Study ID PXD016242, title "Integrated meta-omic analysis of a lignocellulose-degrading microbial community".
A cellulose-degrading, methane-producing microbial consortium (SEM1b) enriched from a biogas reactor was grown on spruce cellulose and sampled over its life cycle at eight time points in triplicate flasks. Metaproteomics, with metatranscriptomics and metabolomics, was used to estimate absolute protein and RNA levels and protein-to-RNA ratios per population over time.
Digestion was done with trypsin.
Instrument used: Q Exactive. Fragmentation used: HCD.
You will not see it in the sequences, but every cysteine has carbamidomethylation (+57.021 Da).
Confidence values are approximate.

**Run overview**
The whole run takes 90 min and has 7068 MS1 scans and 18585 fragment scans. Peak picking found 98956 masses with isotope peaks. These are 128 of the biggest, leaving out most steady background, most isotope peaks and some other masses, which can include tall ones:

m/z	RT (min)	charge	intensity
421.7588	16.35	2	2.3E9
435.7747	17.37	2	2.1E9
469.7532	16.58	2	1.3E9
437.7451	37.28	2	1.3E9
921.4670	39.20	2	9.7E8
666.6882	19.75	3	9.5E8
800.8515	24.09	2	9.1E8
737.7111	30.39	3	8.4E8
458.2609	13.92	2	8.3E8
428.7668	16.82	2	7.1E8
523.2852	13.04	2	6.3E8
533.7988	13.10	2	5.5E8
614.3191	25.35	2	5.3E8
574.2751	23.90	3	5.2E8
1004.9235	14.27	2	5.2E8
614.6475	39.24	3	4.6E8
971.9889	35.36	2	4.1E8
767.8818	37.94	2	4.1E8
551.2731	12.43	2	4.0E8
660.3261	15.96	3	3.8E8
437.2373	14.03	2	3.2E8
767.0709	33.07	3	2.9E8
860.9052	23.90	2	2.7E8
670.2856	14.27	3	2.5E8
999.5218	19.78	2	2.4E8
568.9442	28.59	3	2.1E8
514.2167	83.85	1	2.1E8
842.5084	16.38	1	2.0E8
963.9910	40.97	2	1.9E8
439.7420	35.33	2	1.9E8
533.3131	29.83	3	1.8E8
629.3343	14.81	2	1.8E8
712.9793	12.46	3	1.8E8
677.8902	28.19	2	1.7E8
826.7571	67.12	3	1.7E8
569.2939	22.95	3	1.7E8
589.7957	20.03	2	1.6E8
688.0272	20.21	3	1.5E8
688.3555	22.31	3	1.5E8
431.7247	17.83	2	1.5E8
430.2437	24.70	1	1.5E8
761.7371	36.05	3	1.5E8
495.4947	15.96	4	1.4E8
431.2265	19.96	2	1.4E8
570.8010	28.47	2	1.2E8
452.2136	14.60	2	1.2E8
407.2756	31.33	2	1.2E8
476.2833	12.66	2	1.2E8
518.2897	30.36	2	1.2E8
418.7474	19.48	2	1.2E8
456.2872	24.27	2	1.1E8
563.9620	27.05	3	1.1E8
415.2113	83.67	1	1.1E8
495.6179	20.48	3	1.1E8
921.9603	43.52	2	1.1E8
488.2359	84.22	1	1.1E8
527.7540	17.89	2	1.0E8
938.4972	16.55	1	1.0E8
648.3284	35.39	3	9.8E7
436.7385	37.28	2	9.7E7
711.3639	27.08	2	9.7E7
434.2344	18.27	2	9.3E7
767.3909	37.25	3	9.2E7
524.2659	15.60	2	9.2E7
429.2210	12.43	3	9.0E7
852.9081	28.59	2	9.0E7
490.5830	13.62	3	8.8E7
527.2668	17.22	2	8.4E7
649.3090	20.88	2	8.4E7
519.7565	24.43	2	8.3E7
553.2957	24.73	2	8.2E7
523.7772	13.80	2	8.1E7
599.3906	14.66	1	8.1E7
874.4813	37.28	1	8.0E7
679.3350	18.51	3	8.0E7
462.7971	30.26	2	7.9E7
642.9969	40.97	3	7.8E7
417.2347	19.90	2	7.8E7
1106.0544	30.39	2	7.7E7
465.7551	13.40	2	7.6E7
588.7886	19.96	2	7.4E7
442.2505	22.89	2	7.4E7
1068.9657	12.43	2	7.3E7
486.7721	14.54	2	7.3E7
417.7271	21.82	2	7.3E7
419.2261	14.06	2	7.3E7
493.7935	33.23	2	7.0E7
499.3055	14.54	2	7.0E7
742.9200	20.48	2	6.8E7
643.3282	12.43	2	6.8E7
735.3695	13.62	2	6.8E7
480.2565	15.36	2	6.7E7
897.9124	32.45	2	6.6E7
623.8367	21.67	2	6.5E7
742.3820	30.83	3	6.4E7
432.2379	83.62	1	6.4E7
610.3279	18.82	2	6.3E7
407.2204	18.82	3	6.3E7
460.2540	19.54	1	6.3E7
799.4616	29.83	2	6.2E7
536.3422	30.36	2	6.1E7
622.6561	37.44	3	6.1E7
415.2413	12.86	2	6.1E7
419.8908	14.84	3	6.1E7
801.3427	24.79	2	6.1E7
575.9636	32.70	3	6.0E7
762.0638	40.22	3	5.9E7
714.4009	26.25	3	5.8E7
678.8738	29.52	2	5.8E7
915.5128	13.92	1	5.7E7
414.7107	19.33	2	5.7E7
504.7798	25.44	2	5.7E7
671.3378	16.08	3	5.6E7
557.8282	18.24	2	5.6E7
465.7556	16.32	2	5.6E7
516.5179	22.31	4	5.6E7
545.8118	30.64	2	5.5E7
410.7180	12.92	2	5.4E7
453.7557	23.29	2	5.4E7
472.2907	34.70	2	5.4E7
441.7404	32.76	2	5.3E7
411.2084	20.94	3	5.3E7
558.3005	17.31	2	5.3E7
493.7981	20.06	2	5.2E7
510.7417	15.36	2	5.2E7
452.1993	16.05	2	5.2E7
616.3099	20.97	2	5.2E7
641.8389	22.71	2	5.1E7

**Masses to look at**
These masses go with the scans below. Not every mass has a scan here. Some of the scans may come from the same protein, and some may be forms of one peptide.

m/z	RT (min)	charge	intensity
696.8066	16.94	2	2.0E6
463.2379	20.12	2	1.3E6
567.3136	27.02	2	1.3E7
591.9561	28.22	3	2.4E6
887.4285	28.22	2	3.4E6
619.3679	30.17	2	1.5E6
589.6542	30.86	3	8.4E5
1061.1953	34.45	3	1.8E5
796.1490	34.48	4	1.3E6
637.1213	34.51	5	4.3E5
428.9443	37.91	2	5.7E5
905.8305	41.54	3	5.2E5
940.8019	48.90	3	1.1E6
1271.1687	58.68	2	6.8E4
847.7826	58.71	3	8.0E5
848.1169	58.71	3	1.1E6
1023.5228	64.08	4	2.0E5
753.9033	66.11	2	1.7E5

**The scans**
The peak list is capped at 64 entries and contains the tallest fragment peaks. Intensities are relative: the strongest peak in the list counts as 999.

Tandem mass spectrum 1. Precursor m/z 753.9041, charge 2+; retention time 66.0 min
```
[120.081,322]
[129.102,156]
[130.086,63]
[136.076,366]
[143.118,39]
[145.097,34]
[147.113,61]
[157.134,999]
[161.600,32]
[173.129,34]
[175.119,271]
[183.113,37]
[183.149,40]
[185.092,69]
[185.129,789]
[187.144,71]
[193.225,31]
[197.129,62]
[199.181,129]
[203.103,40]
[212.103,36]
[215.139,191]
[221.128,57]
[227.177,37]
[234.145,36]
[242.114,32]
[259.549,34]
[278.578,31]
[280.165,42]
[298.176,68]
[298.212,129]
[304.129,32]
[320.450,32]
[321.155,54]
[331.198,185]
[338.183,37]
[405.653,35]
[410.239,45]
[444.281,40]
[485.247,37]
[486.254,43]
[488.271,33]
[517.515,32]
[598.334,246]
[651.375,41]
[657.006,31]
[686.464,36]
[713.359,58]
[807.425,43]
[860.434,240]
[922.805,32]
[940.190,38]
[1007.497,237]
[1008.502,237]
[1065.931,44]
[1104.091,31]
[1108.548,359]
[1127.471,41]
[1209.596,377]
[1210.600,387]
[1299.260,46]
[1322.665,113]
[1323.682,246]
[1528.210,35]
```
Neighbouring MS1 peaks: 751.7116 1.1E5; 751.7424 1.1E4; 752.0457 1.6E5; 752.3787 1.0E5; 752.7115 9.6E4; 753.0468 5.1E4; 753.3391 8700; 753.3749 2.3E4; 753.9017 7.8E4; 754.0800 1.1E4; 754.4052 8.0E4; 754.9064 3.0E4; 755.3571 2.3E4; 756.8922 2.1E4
Interpretation: AIITTFFDLFYR - 0.99
Identified fragments:
175.12 → y1 +R
338.18 → y2 +Y
485.25 → y3 +F
598.33 → y4 +L
713.36 → y5 +D
860.43 → y6 +F
1007.50 → y7 +F
1108.55 → y8 +T
1209.60 → y9 +T
1322.67 → y10 +I
185.13 → b2 +AI
298.21 → b3 +I
321.16 → y2-17
157.13 → a2
185.09 → int(TT-18)
187.14 → int(IT-28)
197.13 → int(IT-18)
199.18 → int(II-28)
203.10 → int(TT)
215.14 → int(IT)
227.18 → int(II)
120.08 → imm. F
136.08 → imm. Y
1008.50 → y7 M+1
1210.60 → y9 M+1

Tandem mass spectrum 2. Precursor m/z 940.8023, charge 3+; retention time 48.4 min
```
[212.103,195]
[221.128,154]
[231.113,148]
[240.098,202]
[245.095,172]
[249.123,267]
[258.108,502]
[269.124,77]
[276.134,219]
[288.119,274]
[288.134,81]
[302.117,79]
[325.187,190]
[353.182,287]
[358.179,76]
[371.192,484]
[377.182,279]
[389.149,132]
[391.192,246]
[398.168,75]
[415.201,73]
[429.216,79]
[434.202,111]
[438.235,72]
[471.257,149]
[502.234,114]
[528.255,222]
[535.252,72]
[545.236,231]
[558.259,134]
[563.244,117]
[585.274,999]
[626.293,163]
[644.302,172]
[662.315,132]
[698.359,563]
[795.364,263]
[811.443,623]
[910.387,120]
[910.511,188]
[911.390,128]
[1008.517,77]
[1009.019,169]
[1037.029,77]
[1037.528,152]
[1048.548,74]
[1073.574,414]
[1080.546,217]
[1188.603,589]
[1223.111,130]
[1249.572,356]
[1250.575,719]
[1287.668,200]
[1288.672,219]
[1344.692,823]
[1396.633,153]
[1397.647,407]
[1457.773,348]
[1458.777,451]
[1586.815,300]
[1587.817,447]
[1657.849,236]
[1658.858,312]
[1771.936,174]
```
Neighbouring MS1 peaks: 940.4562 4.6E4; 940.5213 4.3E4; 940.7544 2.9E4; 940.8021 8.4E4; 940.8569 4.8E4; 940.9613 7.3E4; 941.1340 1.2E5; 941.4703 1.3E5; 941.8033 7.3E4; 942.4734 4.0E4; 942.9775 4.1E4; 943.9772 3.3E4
Interpretation: GAFTGEVSGPM(ox)LAELGVDYVIIGHSER - 0.99
Identified fragments:
391.19 → y3 +SER
528.26 → y4 +H
585.27 → y5 +G
698.36 → y6 +I
811.44 → y7 +I
910.51 → y8 +V
1073.57 → y9 +Y
1188.60 → y10 +D
1287.67 → y11 +V
1344.69 → y12 +G
1457.77 → y13 +L
1586.82 → y14 +E
1657.85 → y15 +A
276.13 → b3 +GAF
377.18 → b4 +T
434.20 → b5 +G
563.24 → b6 +E
662.32 → b7 +V
545.24 → b6-18
644.30 → b7-18
535.25 → a6
221.13 → int(FT-28)
231.11 → int(FT-18)
245.10 → int(PM(ox))
249.12 → int(FT)
288.12 → int(TGE)
302.12 → int(GPM(ox))
358.18 → int(PM(ox)L)
371.19 → int(AELG)
389.15 → int(SGPM(ox))
415.20 → int(GPM(ox)L)
429.22 → int(PM(ox)LA)
558.26 → int(PM(ox)LAE)
1288.67 → y11 M+1
1458.78 → y13 M+1
1587.82 → y14 M+1
1658.86 → y15 M+1

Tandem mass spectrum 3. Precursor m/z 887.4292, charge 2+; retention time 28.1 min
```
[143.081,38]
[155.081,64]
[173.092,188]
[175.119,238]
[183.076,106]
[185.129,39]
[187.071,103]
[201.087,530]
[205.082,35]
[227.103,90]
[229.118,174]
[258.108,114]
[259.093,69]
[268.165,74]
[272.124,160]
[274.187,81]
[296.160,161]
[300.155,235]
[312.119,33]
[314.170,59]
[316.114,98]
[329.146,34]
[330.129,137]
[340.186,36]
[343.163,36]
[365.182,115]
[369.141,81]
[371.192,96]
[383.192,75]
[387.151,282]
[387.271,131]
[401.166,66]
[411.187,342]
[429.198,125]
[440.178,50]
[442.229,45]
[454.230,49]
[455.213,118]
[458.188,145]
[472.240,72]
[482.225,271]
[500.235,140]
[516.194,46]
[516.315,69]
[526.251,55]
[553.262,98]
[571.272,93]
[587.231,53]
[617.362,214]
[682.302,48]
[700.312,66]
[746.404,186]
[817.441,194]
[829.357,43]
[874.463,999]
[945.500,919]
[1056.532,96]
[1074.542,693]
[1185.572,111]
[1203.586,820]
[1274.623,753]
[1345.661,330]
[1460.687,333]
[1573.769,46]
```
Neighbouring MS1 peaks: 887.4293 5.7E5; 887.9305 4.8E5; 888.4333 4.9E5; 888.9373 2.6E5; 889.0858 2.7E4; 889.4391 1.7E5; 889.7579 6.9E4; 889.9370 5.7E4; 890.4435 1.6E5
Interpretation: EALDAAEEAGAETELVR - 0.99
Identified fragments:
175.12 → y1 +R
274.19 → y2 +V
387.27 → y3 +L
516.32 → y4 +E
617.36 → y5 +T
746.40 → y6 +E
817.44 → y7 +A
874.46 → y8 +G
945.50 → y9 +A
1074.54 → y10 +E
1203.59 → y11 +E
1274.62 → y12 +A
1345.66 → y13 +A
1460.69 → y14 +D
1573.77 → y15 +L
201.09 → b2 +EA
314.17 → b3 +L
429.20 → b4 +D
500.24 → b5 +A
571.27 → b6 +A
700.31 → b7 +E
829.36 → b8 +E
1056.53 → y10-18
1185.57 → y11-18
183.08 → b2-18
296.16 → b3-18
411.19 → b4-18
482.23 → b5-18
553.26 → b6-18
682.30 → b7-18
173.09 → a2
472.24 → a5
143.08 → int(AA)
185.13 → int(AL)
187.07 → int(DA)
229.12 → int(LD)
258.11 → int(DAA)
259.09 → int(EE)
272.12 → int(AAE)
300.16 → int(ALD)
312.12 → int(AEE-18)
329.15 → int(EAGA)
330.13 → int(AEE)
371.19 → int(ALDA)
387.15 → int(DAAE)
401.17 → int(AAEE)

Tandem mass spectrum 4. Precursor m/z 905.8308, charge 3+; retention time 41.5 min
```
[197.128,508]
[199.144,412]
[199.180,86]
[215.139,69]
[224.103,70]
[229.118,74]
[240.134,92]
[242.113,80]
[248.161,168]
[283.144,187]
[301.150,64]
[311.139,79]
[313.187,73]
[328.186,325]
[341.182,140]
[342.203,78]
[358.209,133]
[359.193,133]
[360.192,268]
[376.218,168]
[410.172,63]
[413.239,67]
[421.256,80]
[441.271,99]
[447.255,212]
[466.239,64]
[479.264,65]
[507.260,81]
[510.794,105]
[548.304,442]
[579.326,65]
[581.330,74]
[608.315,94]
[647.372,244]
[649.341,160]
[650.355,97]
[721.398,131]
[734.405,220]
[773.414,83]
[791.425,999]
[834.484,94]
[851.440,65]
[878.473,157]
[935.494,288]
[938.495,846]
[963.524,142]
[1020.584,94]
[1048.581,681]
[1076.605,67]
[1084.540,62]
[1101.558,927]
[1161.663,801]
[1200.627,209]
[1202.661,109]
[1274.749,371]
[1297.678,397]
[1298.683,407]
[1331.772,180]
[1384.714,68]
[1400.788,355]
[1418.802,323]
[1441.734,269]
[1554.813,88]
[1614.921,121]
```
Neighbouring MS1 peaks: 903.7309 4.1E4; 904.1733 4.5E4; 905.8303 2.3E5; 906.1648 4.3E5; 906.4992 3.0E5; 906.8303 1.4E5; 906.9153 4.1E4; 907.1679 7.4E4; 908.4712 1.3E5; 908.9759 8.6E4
Interpretation: VVELAASAHGIIIGSPVYFGSVTAQTK - 0.99
Identified fragments:
248.16 → y2 +TK
376.22 → y3 +Q
447.26 → y4 +A
548.30 → y5 +T
647.37 → y6 +V
734.41 → y7 +S
791.43 → y8 +G
938.50 → y9 +F
1101.56 → y10 +Y
1200.63 → y11 +V
1297.68 → y12 +P
649.34 → y12(2+)
1384.71 → y13 +S
1441.73 → y14 +G
1554.81 → y15 +I
199.14 → b2 +VV
328.19 → b3 +E
441.27 → b4 +L
878.47 → b9
935.49 → b10 +G
1048.58 → b11 +I
1161.66 → b12 +I
581.33 → b12(2+)
1274.75 → b13 +I
1331.77 → b14 +G
1418.80 → b15 +S
1614.92 → b17 +PV
358.21 → y3-18
359.19 → y3-17
773.41 → y8-18
1084.54 → y10-17
1400.79 → b15-18
1020.58 → a11
197.13 → int(PV)
224.10 → int(GSP-18)
229.12 → int(VE)
242.11 → int(GSP)
283.14 → int(YF-28)
301.15 → int(TAQ)
311.14 → int(YF)
341.18 → int(GSPV)
342.20 → int(VEL)
360.19 → int(PVY)
413.24 → int(VELA)
421.26 → int(HGII)
507.26 → int(PVYF)
1298.68 → y12 M+1

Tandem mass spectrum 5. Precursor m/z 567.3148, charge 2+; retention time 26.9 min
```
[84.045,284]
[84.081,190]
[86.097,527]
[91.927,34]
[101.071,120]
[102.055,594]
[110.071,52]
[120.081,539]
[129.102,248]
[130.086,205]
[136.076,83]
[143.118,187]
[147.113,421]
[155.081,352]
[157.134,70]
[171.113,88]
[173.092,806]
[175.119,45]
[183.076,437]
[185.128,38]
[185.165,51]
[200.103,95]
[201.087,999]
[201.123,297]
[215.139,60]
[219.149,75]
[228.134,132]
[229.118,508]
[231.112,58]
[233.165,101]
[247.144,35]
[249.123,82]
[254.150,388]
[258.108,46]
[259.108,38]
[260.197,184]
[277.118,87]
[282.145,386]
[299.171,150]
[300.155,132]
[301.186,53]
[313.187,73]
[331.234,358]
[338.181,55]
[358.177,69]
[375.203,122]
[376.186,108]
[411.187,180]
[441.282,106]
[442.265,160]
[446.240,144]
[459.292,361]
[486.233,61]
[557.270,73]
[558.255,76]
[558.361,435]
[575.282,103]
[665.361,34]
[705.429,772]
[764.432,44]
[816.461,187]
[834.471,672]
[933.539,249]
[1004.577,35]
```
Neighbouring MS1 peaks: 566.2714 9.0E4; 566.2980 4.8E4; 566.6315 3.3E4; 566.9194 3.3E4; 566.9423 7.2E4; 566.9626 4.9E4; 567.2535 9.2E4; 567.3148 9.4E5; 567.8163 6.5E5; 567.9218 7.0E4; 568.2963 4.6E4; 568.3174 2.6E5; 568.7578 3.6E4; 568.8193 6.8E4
Interpretation: EAVEFVQALK - 0.99
Identified fragments:
147.11 → y1 +K
260.20 → y2 +L
331.23 → y3 +A
459.29 → y4 +Q
558.36 → y5 +V
705.43 → y6 +F
834.47 → y7 +E
933.54 → y8 +V
1004.58 → y9 +A
201.09 → b2 +EA
300.16 → b3 +V
129.10 → y1-18
130.09 → y1-17
441.28 → y4-18
442.27 → y4-17
816.46 → y7-18
183.08 → b2-18
282.15 → b3-18
411.19 → b4-18
558.26 → b5-18
102.06 → a1
173.09 → a2
143.12 → int(AV-28)
157.13 → int(AL-28)
171.11 → int(AV)
185.13 → int(AL)
200.10 → int(QA)
201.12 → int(VE-28)
219.15 → int(FV-28)
228.13 → int(VQ)
229.12 → int(VE)
247.14 → int(FV)
249.12 → int(EF-28)
259.11 → int(EF-18)
277.12 → int(EF)
299.17 → int(VQA)
313.19 → int(QAL)
358.18 → int(VEF-18)
375.20 → int(FVQ)
376.19 → int(VEF)
446.24 → int(FVQA)
84.05 → imm. E-18
84.08 → imm. K-17
86.10 → imm. L/I
101.07 → imm. Q
120.08 → imm. F

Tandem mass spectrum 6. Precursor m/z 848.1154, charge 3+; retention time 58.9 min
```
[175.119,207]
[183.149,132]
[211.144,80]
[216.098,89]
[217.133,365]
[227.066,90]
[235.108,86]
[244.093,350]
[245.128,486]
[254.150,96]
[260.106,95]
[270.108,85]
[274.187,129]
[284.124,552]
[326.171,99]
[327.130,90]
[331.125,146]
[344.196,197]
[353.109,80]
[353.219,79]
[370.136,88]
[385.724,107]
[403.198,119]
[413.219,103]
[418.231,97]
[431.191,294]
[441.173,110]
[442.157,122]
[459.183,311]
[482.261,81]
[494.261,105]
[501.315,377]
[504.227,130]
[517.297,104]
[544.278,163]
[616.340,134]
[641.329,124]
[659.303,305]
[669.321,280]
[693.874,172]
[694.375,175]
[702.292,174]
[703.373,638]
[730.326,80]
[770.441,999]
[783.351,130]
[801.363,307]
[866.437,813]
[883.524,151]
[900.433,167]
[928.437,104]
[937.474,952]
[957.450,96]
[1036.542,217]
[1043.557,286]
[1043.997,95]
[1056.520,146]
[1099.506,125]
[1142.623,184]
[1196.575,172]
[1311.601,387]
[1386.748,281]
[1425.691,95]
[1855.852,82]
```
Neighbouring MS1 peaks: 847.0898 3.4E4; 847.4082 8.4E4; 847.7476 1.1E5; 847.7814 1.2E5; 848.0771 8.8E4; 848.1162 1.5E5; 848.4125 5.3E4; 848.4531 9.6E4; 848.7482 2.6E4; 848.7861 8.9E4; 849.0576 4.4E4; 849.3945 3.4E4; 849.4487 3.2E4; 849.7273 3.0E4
Interpretation: VADADTEVVVGVPFVCLPGVVEAAK as its M+1 isotope - 0.90
Identified fragments:
418.23 → y4
517.30 → y5 +V
770.44 → y8 +PGV
385.72 → y8(2+)
883.52 → y9 +L
1043.56 → y10 +C
1142.62 → y11 +V
1386.75 → y13 +PF
693.87 → y13(2+)
702.29 → b7
801.36 → b8 +V
900.43 → b9 +V
1056.52 → b11 +VG
783.35 → b8-18
254.15 → int(GVP)
344.20 → int(VPF)
353.22 → int(VGVP)
482.26 → int(PGVVE)
504.23 → int(PFVC)
694.38 → y13(2+) M+1

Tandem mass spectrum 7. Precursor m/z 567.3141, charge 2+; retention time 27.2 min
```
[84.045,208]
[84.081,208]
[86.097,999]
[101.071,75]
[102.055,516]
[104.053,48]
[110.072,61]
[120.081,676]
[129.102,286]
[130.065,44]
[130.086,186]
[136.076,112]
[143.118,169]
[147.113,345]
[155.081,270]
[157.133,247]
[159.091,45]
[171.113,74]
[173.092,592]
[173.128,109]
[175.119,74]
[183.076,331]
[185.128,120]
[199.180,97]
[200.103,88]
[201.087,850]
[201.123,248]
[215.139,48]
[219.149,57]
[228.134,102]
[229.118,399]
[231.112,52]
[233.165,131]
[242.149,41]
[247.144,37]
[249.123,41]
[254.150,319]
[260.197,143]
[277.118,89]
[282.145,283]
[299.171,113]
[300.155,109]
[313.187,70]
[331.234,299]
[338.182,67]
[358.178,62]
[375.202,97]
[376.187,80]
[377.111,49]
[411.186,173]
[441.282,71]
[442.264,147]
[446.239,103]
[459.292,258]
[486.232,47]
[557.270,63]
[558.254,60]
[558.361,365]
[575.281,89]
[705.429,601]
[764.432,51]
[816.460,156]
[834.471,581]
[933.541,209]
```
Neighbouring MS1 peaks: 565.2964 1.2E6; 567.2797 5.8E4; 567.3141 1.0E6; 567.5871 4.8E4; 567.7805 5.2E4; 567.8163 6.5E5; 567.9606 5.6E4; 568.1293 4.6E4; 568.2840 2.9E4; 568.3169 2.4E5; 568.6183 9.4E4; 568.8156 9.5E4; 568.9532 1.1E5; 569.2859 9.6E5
Same precursor as scan 5 and at about the same time. The peaks in common include scan 5's y1, y2, y3, y4, y5, y6, y7 and y8.
Interpretation: EAVEFVQALK - 0.99
Identified fragments:
147.11 → y1 +K
260.20 → y2 +L
331.23 → y3 +A
459.29 → y4 +Q
558.36 → y5 +V
705.43 → y6 +F
834.47 → y7 +E
933.54 → y8 +V
201.09 → b2 +EA
300.16 → b3 +V
129.10 → y1-18
130.09 → y1-17
441.28 → y4-18
442.26 → y4-17
816.46 → y7-18
183.08 → b2-18
282.15 → b3-18
411.19 → b4-18
558.25 → b5-18
102.06 → a1
173.09 → a2
143.12 → int(AV-28)
157.13 → int(AL-28)
171.11 → int(AV)
185.13 → int(AL)
200.10 → int(QA)
201.12 → int(VE-28)
219.15 → int(FV-28)
228.13 → int(VQ)
229.12 → int(VE)
247.14 → int(FV)
249.12 → int(EF-28)
277.12 → int(EF)
299.17 → int(VQA)
313.19 → int(QAL)
358.18 → int(VEF-18)
375.20 → int(FVQ)
376.19 → int(VEF)
446.24 → int(FVQA)
84.05 → imm. E-18
84.08 → imm. K-17
86.10 → imm. L/I
101.07 → imm. Q
120.08 → imm. F

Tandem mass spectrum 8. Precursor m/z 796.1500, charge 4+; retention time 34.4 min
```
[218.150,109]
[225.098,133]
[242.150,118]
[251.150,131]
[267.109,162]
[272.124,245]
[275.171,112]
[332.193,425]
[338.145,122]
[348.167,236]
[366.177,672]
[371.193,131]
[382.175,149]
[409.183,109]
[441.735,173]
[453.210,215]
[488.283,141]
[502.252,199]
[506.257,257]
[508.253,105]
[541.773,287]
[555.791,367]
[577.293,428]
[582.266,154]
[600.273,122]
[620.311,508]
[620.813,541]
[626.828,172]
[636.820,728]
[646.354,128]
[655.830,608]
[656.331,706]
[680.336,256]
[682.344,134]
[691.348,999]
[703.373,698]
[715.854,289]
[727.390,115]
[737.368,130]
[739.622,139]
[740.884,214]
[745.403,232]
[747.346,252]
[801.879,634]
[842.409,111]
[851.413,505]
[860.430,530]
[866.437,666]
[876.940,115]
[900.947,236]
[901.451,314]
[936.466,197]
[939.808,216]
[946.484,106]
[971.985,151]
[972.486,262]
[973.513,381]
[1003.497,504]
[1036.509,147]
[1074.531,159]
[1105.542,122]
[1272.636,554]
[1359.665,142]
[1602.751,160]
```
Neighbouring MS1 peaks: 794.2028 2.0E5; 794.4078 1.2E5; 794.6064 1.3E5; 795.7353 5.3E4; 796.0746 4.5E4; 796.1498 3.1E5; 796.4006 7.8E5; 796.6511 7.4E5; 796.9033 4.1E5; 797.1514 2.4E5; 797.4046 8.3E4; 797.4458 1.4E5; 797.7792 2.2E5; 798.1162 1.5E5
Interpretation: DIHSFFLIHEAAVVGDASPTAHYGGTGVGGAK - 0.99
Identified fragments:
218.15 → y2 +AK
275.17 → y3 +G
332.19 → y4 +G
488.28 → y6 +GV
646.35 → y8 +GT
703.37 → y9 +G
866.44 → y10 +Y
1003.50 → y11 +H
502.25 → y11(2+)
1074.53 → y12 +A
1272.64 → y14 +PT
636.82 → y14(2+)
1359.67 → y15 +S
680.34 → y15(2+)
715.85 → y16(2+) +A
1602.75 → y18 +GD
801.88 → y18(2+)
851.41 → y19(2+) +V
900.95 → y20(2+) +V
936.47 → y21(2+) +A
971.99 → y22(2+) +A
1036.51 → y23(2+) +E
366.18 → b3 +DIH
453.21 → b4 +S
600.27 → b5 +F
747.35 → b6 +F
860.43 → b7 +L
973.51 → b8 +I
555.79 → b9(2+) +H
620.31 → b10(2+) +E
655.83 → b11(2+) +A
691.35 → b12(2+) +A
740.88 → b13(2+) +V
348.17 → b3-18
582.27 → b5-18
682.34 → b12-18(2+)
225.10 → int(HS)
242.15 → int(AAV)
251.15 → int(IH)
267.11 → int(HE)
272.12 → int(EAA)
338.15 → int(HEA)
371.19 → int(EAAV)
382.18 → int(SFF)
409.18 → int(HEAA)
620.81 → b10(2+) M+1
656.33 → b11(2+) M+1
901.45 → y20(2+) M+1
972.49 → y22(2+) M+1

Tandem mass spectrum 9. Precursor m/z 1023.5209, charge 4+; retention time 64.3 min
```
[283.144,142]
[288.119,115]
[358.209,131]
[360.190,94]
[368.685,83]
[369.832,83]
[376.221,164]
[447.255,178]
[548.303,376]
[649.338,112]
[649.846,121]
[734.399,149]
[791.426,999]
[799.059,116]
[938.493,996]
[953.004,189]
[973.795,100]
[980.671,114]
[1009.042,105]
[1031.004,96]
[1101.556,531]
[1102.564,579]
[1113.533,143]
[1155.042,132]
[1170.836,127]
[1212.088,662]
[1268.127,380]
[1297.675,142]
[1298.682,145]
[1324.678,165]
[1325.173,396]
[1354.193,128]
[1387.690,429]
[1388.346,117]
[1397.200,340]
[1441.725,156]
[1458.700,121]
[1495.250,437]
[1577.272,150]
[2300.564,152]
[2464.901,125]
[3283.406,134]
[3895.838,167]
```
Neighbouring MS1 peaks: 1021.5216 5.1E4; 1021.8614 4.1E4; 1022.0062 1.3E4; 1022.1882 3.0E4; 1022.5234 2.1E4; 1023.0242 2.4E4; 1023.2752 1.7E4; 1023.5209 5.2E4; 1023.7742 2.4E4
Interpretation: TGECAIEDDLNRVVELAASAHGIIIGSPVYFGSVTAQTK as its M+2 isotope - 0.60 / TGECAIEDDLN(deam)RVVELAASAHGIIIGSPVYFGSVTAQTK as its M+1 isotope - 0.30
The extra dalton could be deamidation or an isotope peak.
Identified fragments (top candidate):
376.22 → y3 +QTK
447.26 → y4 +A
548.30 → y5 +T
734.40 → y7 +SV
791.43 → y8 +G
938.49 → y9 +F
1101.56 → y10 +Y
1297.68 → y12 +PV
649.34 → y12(2+)
1441.73 → y14 +GS
288.12 → b3 +TGE
1155.04 → b22(2+)
1268.13 → b24(2+) +II
1324.68 → b25(2+) +I
358.21 → y3-18
1387.69 → b27-18(2+)
360.19 → int(PVY)
649.85 → y12(2+) M+1
1102.56 → y10 M+1
1298.68 → y12 M+1
1325.17 → b25(2+) M+1

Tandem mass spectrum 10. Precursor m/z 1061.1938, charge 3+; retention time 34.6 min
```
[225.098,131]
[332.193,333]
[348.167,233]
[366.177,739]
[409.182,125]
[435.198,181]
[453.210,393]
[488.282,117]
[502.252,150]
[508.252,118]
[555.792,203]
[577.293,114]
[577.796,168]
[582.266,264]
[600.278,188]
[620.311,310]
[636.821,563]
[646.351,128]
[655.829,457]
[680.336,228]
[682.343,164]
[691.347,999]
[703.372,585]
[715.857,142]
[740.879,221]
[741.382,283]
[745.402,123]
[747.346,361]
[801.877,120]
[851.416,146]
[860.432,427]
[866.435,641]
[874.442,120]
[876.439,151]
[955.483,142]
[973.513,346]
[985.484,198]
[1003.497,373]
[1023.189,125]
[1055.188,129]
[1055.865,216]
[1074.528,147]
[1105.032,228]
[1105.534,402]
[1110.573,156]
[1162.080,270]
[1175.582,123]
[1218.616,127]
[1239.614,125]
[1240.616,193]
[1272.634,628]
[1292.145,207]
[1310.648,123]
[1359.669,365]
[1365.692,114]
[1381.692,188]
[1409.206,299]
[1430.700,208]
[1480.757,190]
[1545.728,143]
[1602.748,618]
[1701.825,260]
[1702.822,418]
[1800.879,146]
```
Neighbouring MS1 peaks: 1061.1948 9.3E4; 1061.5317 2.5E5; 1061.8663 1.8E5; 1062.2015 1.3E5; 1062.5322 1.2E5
Same neutral mass as scan 8, at another charge and at about the same time. Recurring here: scan 8's y14, y14(2+), y15, y15(2+), y16(2+), y18, y18(2+) and y19(2+).
Interpretation: DIHSFFLIHEAAVVGDASPTAHYGGTGVGGAK - 0.99
Identified fragments:
332.19 → y4
488.28 → y6 +GV
646.35 → y8 +GT
703.37 → y9 +G
866.44 → y10 +Y
1003.50 → y11 +H
502.25 → y11(2+)
1074.53 → y12 +A
1175.58 → y13 +T
1272.63 → y14 +P
636.82 → y14(2+)
1359.67 → y15 +S
680.34 → y15(2+)
1430.70 → y16 +A
715.86 → y16(2+)
1545.73 → y17 +D
1602.75 → y18 +G
801.88 → y18(2+)
1701.83 → y19 +V
851.42 → y19(2+)
1800.88 → y20 +V
1105.03 → y24(2+)
366.18 → b3 +DIH
453.21 → b4 +S
600.28 → b5 +F
747.35 → b6 +F
860.43 → b7 +L
973.51 → b8 +I
1110.57 → b9 +H
555.79 → b9(2+)
1239.61 → b10 +E
620.31 → b10(2+)
1310.65 → b11 +A
655.83 → b11(2+)
1381.69 → b12 +A
691.35 → b12(2+)
1480.76 → b13 +V
740.88 → b13(2+)
876.44 → b16(2+) +VGD
955.48 → b18(2+) +AS
985.48 → y11-18
348.17 → b3-18
435.20 → b4-18
582.27 → b5-18
682.34 → b12-18(2+)
1055.19 → prec-18(3+)
225.10 → int(HS)
409.18 → int(HEAA)
741.38 → b13(2+) M+1
1105.53 → y24(2+) M+1
1702.82 → y19 M+1

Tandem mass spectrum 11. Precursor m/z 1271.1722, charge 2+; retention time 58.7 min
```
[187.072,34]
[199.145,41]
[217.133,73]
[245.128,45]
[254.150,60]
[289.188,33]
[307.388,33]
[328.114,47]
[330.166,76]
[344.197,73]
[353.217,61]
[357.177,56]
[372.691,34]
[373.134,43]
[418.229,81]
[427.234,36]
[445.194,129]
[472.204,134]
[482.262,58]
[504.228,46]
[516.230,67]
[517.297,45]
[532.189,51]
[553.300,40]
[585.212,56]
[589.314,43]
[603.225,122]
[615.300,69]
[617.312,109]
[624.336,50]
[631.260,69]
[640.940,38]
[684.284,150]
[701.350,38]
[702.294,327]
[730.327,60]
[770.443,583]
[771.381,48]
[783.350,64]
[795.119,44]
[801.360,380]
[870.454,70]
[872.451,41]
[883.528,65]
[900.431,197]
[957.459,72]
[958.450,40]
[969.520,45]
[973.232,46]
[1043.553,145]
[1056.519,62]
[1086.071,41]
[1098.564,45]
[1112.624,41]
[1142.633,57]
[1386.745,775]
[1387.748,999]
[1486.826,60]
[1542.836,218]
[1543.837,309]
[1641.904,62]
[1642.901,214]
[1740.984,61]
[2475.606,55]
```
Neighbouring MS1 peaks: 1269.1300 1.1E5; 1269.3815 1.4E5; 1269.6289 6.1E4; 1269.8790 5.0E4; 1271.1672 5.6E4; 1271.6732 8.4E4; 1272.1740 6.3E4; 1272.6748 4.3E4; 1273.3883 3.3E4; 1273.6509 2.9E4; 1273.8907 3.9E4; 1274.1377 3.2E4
Interpretation: VADADTEVVVGVPFVCLPGVVEAAK - 0.99
Identified fragments:
289.19 → y3 +AAK
418.23 → y4 +E
517.30 → y5 +V
770.44 → y8 +PGV
883.53 → y9 +L
1043.55 → y10 +C
1142.63 → y11 +V
1386.75 → y13 +PF
1542.84 → y15 +GV
1641.90 → y16 +V
1740.98 → y17 +V
357.18 → b4
472.20 → b5 +D
702.29 → b7 +TE
801.36 → b8 +V
900.43 → b9 +V
1056.52 → b11 +VG
684.28 → b7-18
783.35 → b8-18
187.07 → int(AD)
199.15 → int(VV)
217.13 → int(PF-28)
245.13 → int(PF)
254.15 → int(GVP)
330.17 → int(TEV)
344.20 → int(VPF)
353.22 → int(VGVP)
373.13 → int(ADAD)
445.19 → int(DTEV)
482.26 → int(PGVVE)
504.23 → int(PFVC)
553.30 → int(PGVVEA)
617.31 → int(PFVCL)
1387.75 → y13 M+1
1543.84 → y15 M+1

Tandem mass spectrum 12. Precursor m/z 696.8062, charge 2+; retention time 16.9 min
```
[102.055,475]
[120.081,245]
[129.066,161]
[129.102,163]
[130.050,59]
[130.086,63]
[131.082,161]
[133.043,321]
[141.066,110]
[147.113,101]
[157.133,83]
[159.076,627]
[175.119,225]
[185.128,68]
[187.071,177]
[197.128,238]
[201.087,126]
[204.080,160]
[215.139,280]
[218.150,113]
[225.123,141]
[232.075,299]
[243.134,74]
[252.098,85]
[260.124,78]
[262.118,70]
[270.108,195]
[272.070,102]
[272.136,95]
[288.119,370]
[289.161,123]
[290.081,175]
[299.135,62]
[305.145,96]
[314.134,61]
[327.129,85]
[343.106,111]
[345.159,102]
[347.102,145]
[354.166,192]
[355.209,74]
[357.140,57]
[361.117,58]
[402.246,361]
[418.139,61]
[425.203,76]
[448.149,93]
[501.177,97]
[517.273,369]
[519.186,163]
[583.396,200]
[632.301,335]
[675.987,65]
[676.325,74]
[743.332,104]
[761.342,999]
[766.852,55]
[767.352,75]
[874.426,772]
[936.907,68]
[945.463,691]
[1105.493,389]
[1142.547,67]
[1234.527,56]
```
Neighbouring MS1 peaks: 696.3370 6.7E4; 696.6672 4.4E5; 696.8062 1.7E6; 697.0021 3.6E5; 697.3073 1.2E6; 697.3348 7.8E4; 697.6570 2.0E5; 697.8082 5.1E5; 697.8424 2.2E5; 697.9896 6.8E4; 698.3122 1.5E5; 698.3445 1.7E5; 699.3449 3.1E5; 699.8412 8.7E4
Interpretation: TGECAIEDDLNR - 0.99
Identified fragments:
175.12 → y1 +R
289.16 → y2 +N
402.25 → y3 +L
517.27 → y4 +D
632.30 → y5 +D
761.34 → y6 +E
874.43 → y7 +I
945.46 → y8 +A
1105.49 → y9 +C
1234.53 → y10 +E
159.08 → b2 +TG
288.12 → b3 +E
448.15 → b4 +C
519.19 → b5 +A
272.14 → y2-17
743.33 → y6-18
141.07 → b2-18
270.11 → b3-18
501.18 → b5-18
131.08 → a2
260.12 → a3
157.13 → int(AI-28)
185.13 → int(AI)
187.07 → int(GE)
204.08 → int(CA-28)
215.14 → int(IE-28)
225.12 → int(IE-18)
232.08 → int(CA)
243.13 → int(IE)
272.07 → int(EC-18)
290.08 → int(EC)
343.11 → int(ECA-18)
345.16 → int(CAI)
347.10 → int(GEC)
361.12 → int(ECA)
418.14 → int(GECA)
102.06 → imm. E
133.04 → imm. C(cam)

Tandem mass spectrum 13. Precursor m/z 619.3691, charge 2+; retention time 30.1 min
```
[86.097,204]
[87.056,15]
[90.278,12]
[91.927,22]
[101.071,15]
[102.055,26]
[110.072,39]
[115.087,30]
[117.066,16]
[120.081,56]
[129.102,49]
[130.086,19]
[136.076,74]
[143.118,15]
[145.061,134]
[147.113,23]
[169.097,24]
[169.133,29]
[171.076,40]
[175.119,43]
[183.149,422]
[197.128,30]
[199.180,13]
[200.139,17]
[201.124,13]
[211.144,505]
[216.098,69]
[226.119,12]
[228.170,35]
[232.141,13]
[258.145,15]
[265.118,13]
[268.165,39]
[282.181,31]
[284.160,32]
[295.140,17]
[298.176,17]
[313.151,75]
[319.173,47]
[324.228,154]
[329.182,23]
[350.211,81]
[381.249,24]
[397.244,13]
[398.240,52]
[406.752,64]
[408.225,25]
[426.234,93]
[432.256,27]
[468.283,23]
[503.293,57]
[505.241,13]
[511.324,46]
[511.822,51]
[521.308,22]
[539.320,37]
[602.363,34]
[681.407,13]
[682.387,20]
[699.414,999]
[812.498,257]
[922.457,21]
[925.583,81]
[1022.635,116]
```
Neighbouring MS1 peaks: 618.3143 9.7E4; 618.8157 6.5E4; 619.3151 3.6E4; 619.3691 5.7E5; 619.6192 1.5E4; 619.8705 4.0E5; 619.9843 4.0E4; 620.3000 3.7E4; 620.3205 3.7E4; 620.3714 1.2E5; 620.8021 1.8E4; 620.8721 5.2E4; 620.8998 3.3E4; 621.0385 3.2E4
Interpretation: SGAPILPVAISGR - 0.99
Identified fragments:
175.12 → y1 +R
232.14 → y2 +G
319.17 → y3 +S
432.26 → y4 +I
503.29 → y5 +A
602.36 → y6 +V
699.41 → y7 +P
350.21 → y7(2+)
812.50 → y8 +L
406.75 → y8(2+)
925.58 → y9 +I
1022.64 → y10 +P
511.82 → y10(2+)
145.06 → b2 +SG
216.10 → b3 +A
313.15 → b4 +P
426.23 → b5 +I
539.32 → b6 +L
681.41 → y7-18
682.39 → y7-17
398.24 → y8-17(2+)
295.14 → b4-18
408.23 → b5-18
521.31 → b6-18
117.07 → a2
511.32 → a6
169.10 → int(AP)
169.13 → int(PV-28)
183.15 → int(PI-28)
197.13 → int(PV)
201.12 → int(IS)
211.14 → int(PI)
226.12 → int(GAP)
258.15 → int(ISG)
268.17 → int(PVA)
282.18 → int(API)
324.23 → int(PIL)
329.18 → int(AISG)
381.25 → int(LPVA)
468.28 → int(PVAIS)
86.10 → imm. L/I

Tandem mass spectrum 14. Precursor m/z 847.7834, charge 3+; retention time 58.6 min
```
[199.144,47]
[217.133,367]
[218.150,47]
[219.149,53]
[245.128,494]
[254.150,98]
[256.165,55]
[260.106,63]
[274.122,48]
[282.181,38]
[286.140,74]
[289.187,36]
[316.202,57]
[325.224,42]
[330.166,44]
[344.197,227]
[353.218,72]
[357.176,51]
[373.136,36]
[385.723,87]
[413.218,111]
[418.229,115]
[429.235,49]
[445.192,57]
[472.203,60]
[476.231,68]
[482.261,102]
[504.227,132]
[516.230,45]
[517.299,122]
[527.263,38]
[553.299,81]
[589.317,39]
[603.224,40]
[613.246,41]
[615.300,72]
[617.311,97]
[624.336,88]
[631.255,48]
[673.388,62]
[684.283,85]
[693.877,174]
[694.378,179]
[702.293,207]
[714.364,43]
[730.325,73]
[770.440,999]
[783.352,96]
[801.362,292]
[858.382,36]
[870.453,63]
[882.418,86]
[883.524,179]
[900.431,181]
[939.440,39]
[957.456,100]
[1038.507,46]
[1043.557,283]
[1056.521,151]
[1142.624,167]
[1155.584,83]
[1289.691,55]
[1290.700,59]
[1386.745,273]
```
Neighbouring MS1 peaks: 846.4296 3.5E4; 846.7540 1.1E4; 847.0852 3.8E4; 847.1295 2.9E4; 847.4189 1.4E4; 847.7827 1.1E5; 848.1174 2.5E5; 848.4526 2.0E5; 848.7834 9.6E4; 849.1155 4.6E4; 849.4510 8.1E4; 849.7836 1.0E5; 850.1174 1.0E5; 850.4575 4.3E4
Same neutral mass as scan 11, at another charge and at about the same time. Recurring here: that scan's y3, y4, y5, y8, y9, y10, y11 and y13.
Interpretation: VADADTEVVVGVPFVCLPGVVEAAK - 0.98
Identified fragments:
218.15 → y2 +AK
289.19 → y3 +A
418.23 → y4 +E
517.30 → y5 +V
673.39 → y7 +GV
770.44 → y8 +P
385.72 → y8(2+)
883.52 → y9 +L
1043.56 → y10 +C
1142.62 → y11 +V
1289.69 → y12 +F
1386.75 → y13 +P
693.88 → y13(2+)
286.14 → b3 +VAD
357.18 → b4 +A
472.20 → b5 +D
702.29 → b7 +TE
801.36 → b8 +V
900.43 → b9 +V
1056.52 → b11 +VG
1155.58 → b12 +V
684.28 → b7-18
783.35 → b8-18
882.42 → b9-18
1038.51 → b11-18
199.14 → int(VV)
217.13 → int(PF-28)
245.13 → int(PF)
254.15 → int(GVP)
256.17 → int(VVG)
260.11 → int(VC)
274.12 → int(CL)
330.17 → int(TEV)
344.20 → int(VPF)
353.22 → int(VGVP)
373.14 → int(ADAD)
429.24 → int(TEVV)
445.19 → int(DTEV)
482.26 → int(PGVVE)
504.23 → int(PFVC)
553.30 → int(PGVVEA)
617.31 → int(PFVCL)
714.36 → int(PFVCLP)
694.38 → y13(2+) M+1
1290.70 → y12 M+1

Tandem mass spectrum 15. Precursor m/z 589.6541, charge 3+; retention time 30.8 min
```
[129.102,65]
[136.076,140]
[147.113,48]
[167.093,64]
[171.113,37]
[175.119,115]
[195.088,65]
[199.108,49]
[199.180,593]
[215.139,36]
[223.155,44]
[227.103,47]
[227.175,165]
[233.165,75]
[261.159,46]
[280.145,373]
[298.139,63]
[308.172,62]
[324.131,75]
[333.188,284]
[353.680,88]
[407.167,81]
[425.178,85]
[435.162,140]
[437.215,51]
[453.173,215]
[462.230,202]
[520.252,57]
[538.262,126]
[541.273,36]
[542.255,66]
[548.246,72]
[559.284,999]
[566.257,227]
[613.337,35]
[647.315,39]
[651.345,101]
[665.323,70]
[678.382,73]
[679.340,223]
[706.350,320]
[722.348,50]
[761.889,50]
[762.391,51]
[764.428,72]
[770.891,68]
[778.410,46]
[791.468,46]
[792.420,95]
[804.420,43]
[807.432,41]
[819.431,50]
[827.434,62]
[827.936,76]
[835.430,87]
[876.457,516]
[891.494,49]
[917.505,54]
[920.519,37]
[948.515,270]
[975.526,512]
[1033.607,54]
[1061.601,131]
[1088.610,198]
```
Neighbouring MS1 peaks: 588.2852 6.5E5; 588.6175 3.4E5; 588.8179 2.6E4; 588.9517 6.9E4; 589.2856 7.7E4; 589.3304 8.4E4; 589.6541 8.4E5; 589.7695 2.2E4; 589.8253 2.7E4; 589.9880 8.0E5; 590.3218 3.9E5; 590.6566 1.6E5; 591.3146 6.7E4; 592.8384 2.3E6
Interpretation: LLEEGHIVGIFPEGTR - 0.99
Identified fragments:
175.12 → y1 +R
333.19 → y3 +GT
462.23 → y4 +E
559.28 → y5 +P
280.15 → y5(2+)
706.35 → y6 +F
353.68 → y6(2+)
819.43 → y7 +I
876.46 → y8 +G
975.53 → y9 +V
1088.61 → y10 +I
613.34 → y11(2+) +H
770.89 → y14(2+) +EEG
827.43 → y15(2+) +L
227.18 → b2 +LL
679.34 → b6
792.42 → b7 +I
891.49 → b8 +V
948.52 → b9 +G
1061.60 → b10 +I
541.27 → y5-18
542.26 → y5-17
761.89 → y14-18(2+)
199.18 → a2
651.35 → a6
764.43 → a7
920.52 → a9
1033.61 → a10
167.09 → int(GH-28)
171.11 → int(GI)
195.09 → int(GH)
199.11 → int(PE-28)
227.10 → int(PE)
233.17 → int(IF-28)
261.16 → int(IF)
308.17 → int(GHI)
324.13 → int(EGH)
437.22 → int(EGHI)
453.17 → int(EEGH)
762.39 → y14-18(2+) M+1
827.94 → y15(2+) M+1

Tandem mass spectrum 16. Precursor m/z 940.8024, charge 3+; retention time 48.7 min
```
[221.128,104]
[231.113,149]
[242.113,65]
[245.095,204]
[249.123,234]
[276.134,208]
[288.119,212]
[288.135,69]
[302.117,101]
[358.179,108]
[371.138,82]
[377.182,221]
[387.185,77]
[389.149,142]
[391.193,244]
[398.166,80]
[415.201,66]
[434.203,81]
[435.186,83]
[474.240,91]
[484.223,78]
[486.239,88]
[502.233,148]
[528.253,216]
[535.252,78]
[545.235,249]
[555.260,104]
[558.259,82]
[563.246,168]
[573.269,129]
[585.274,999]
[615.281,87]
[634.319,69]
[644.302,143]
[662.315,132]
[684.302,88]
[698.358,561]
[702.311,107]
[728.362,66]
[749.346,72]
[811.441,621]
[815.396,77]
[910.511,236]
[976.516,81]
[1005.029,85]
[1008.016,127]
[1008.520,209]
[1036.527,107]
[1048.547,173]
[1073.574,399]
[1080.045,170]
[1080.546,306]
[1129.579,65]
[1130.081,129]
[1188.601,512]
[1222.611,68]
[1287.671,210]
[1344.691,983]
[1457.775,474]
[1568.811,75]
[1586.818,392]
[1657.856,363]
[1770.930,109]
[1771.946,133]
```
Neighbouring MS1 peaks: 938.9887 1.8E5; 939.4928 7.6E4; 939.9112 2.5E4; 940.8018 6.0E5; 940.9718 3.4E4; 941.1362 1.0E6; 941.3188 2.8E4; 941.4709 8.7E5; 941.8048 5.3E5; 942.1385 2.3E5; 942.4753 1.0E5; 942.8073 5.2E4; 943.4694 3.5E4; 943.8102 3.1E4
Same precursor as scan 2 and at about the same time. Recurring here: scan 2's y8, y9, y10, y11, y12, y13, y14 and y15.
Interpretation: GAFTGEVSGPM(ox)LAELGVDYVIIGHSER - 0.99
Identified fragments:
391.19 → y3 +SER
528.25 → y4 +H
585.27 → y5 +G
698.36 → y6 +I
811.44 → y7 +I
910.51 → y8 +V
1073.57 → y9 +Y
1188.60 → y10 +D
1287.67 → y11 +V
1344.69 → y12 +G
1457.78 → y13 +L
1586.82 → y14 +E
1657.86 → y15 +A
1770.93 → y16 +L
1008.02 → y18(2+) +PM(ox)
1036.53 → y19(2+) +G
1080.05 → y20(2+) +S
1129.58 → y21(2+) +V
1222.61 → y23(2+) +GE
276.13 → b3 +GAF
377.18 → b4 +T
434.20 → b5 +G
563.25 → b6 +E
662.32 → b7 +V
749.35 → b8 +S
1568.81 → y14-18
545.24 → b6-18
644.30 → b7-18
535.25 → a6
634.32 → a7
221.13 → int(FT-28)
231.11 → int(FT-18)
242.11 → int(SGP)
245.10 → int(PM(ox))
249.12 → int(FT)
288.12 → int(TGE)
302.12 → int(GPM(ox))
358.18 → int(PM(ox)L)
387.19 → int(TGEV)
389.15 → int(SGPM(ox))
415.20 → int(GPM(ox)L)
435.19 → int(FTGE)
558.26 → int(PM(ox)LAE)
1008.52 → y18(2+) M+1
1080.55 → y20(2+) M+1
1130.08 → y21(2+) M+1
1771.95 → y16 M+1

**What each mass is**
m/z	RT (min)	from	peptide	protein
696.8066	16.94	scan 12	TGECAIEDDLNR	Flavodoxin family protein (A0A7J4MXX5)
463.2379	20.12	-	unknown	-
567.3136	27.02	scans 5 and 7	EAVEFVQALK	tpiA
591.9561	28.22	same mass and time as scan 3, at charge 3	EALDAAEEAGAETELVR	Flavodoxin family protein (A0A7J4MXX5)
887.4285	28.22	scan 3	EALDAAEEAGAETELVR	Flavodoxin family protein (A0A7J4MXX5)
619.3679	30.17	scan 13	SGAPILPVAISGR	1-acyl-sn-glycerol-3-phosphate acyltransferase (A3DDB9)
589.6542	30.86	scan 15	LLEEGHIVGIFPEGTR	1-acyl-sn-glycerol-3-phosphate acyltransferase (A3DDB9)
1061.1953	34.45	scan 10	DIHSFFLIHEAAVVGDASPTAHYGGTGVGGAK	Flavodoxin family protein (A0A7J4MXX5)
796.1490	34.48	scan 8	DIHSFFLIHEAAVVGDASPTAHYGGTGVGGAK	Flavodoxin family protein (A0A7J4MXX5)
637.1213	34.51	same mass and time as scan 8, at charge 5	DIHSFFLIHEAAVVGDASPTAHYGGTGVGGAK	Flavodoxin family protein (A0A7J4MXX5)
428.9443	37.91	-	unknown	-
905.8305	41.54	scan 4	VVELAASAHGIIIGSPVYFGSVTAQTK	Flavodoxin family protein (A0A7J4MXX5)
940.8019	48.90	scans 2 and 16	GAFTGEVSGPM(ox)LAELGVDYVIIGHSER	tpiA
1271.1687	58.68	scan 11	VADADTEVVVGVPFVCLPGVVEAAK	tpiA
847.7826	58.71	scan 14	VADADTEVVVGVPFVCLPGVVEAAK	tpiA
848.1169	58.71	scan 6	VADADTEVVVGVPFVCLPGVVEAAK as its M+1 isotope	tpiA
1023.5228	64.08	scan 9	TGECAIEDDLNRVVELAASAHGIIIGSPVYFGSVTAQTK as its M+2 isotope (uncertain)	Flavodoxin family protein (A0A7J4MXX5)
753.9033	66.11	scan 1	AIITTFFDLFYR	1-acyl-sn-glycerol-3-phosphate acyltransferase (A3DDB9)

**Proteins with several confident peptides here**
- Scans 1, 13 and 15: 3 peptides of 1-acyl-sn-glycerol-3-phosphate acyltransferase (Cthe_0713, A3DDB9, Acetivibrio thermocellus). These scans cover residues 15-26, 106-121 and 143-155 of its 203 residues.
- Scans 2, 5, 6, 7, 11, 14 and 16: 3 peptides of Triosephosphate isomerase (tpiA, A3DBQ1, Acetivibrio thermocellus). These scans cover residues 19-28, 31-55 and 72-98 of its 251 residues.
- Scans 3, 4, 8, 9, 10 and 12: 5 peptides of Flavodoxin family protein (HA285_08325, A0A7J4MXX5, Methanothermobacter thermautotrophicus). These scans cover residues 23-39, 57-95 and 134-165 of its 194 residues.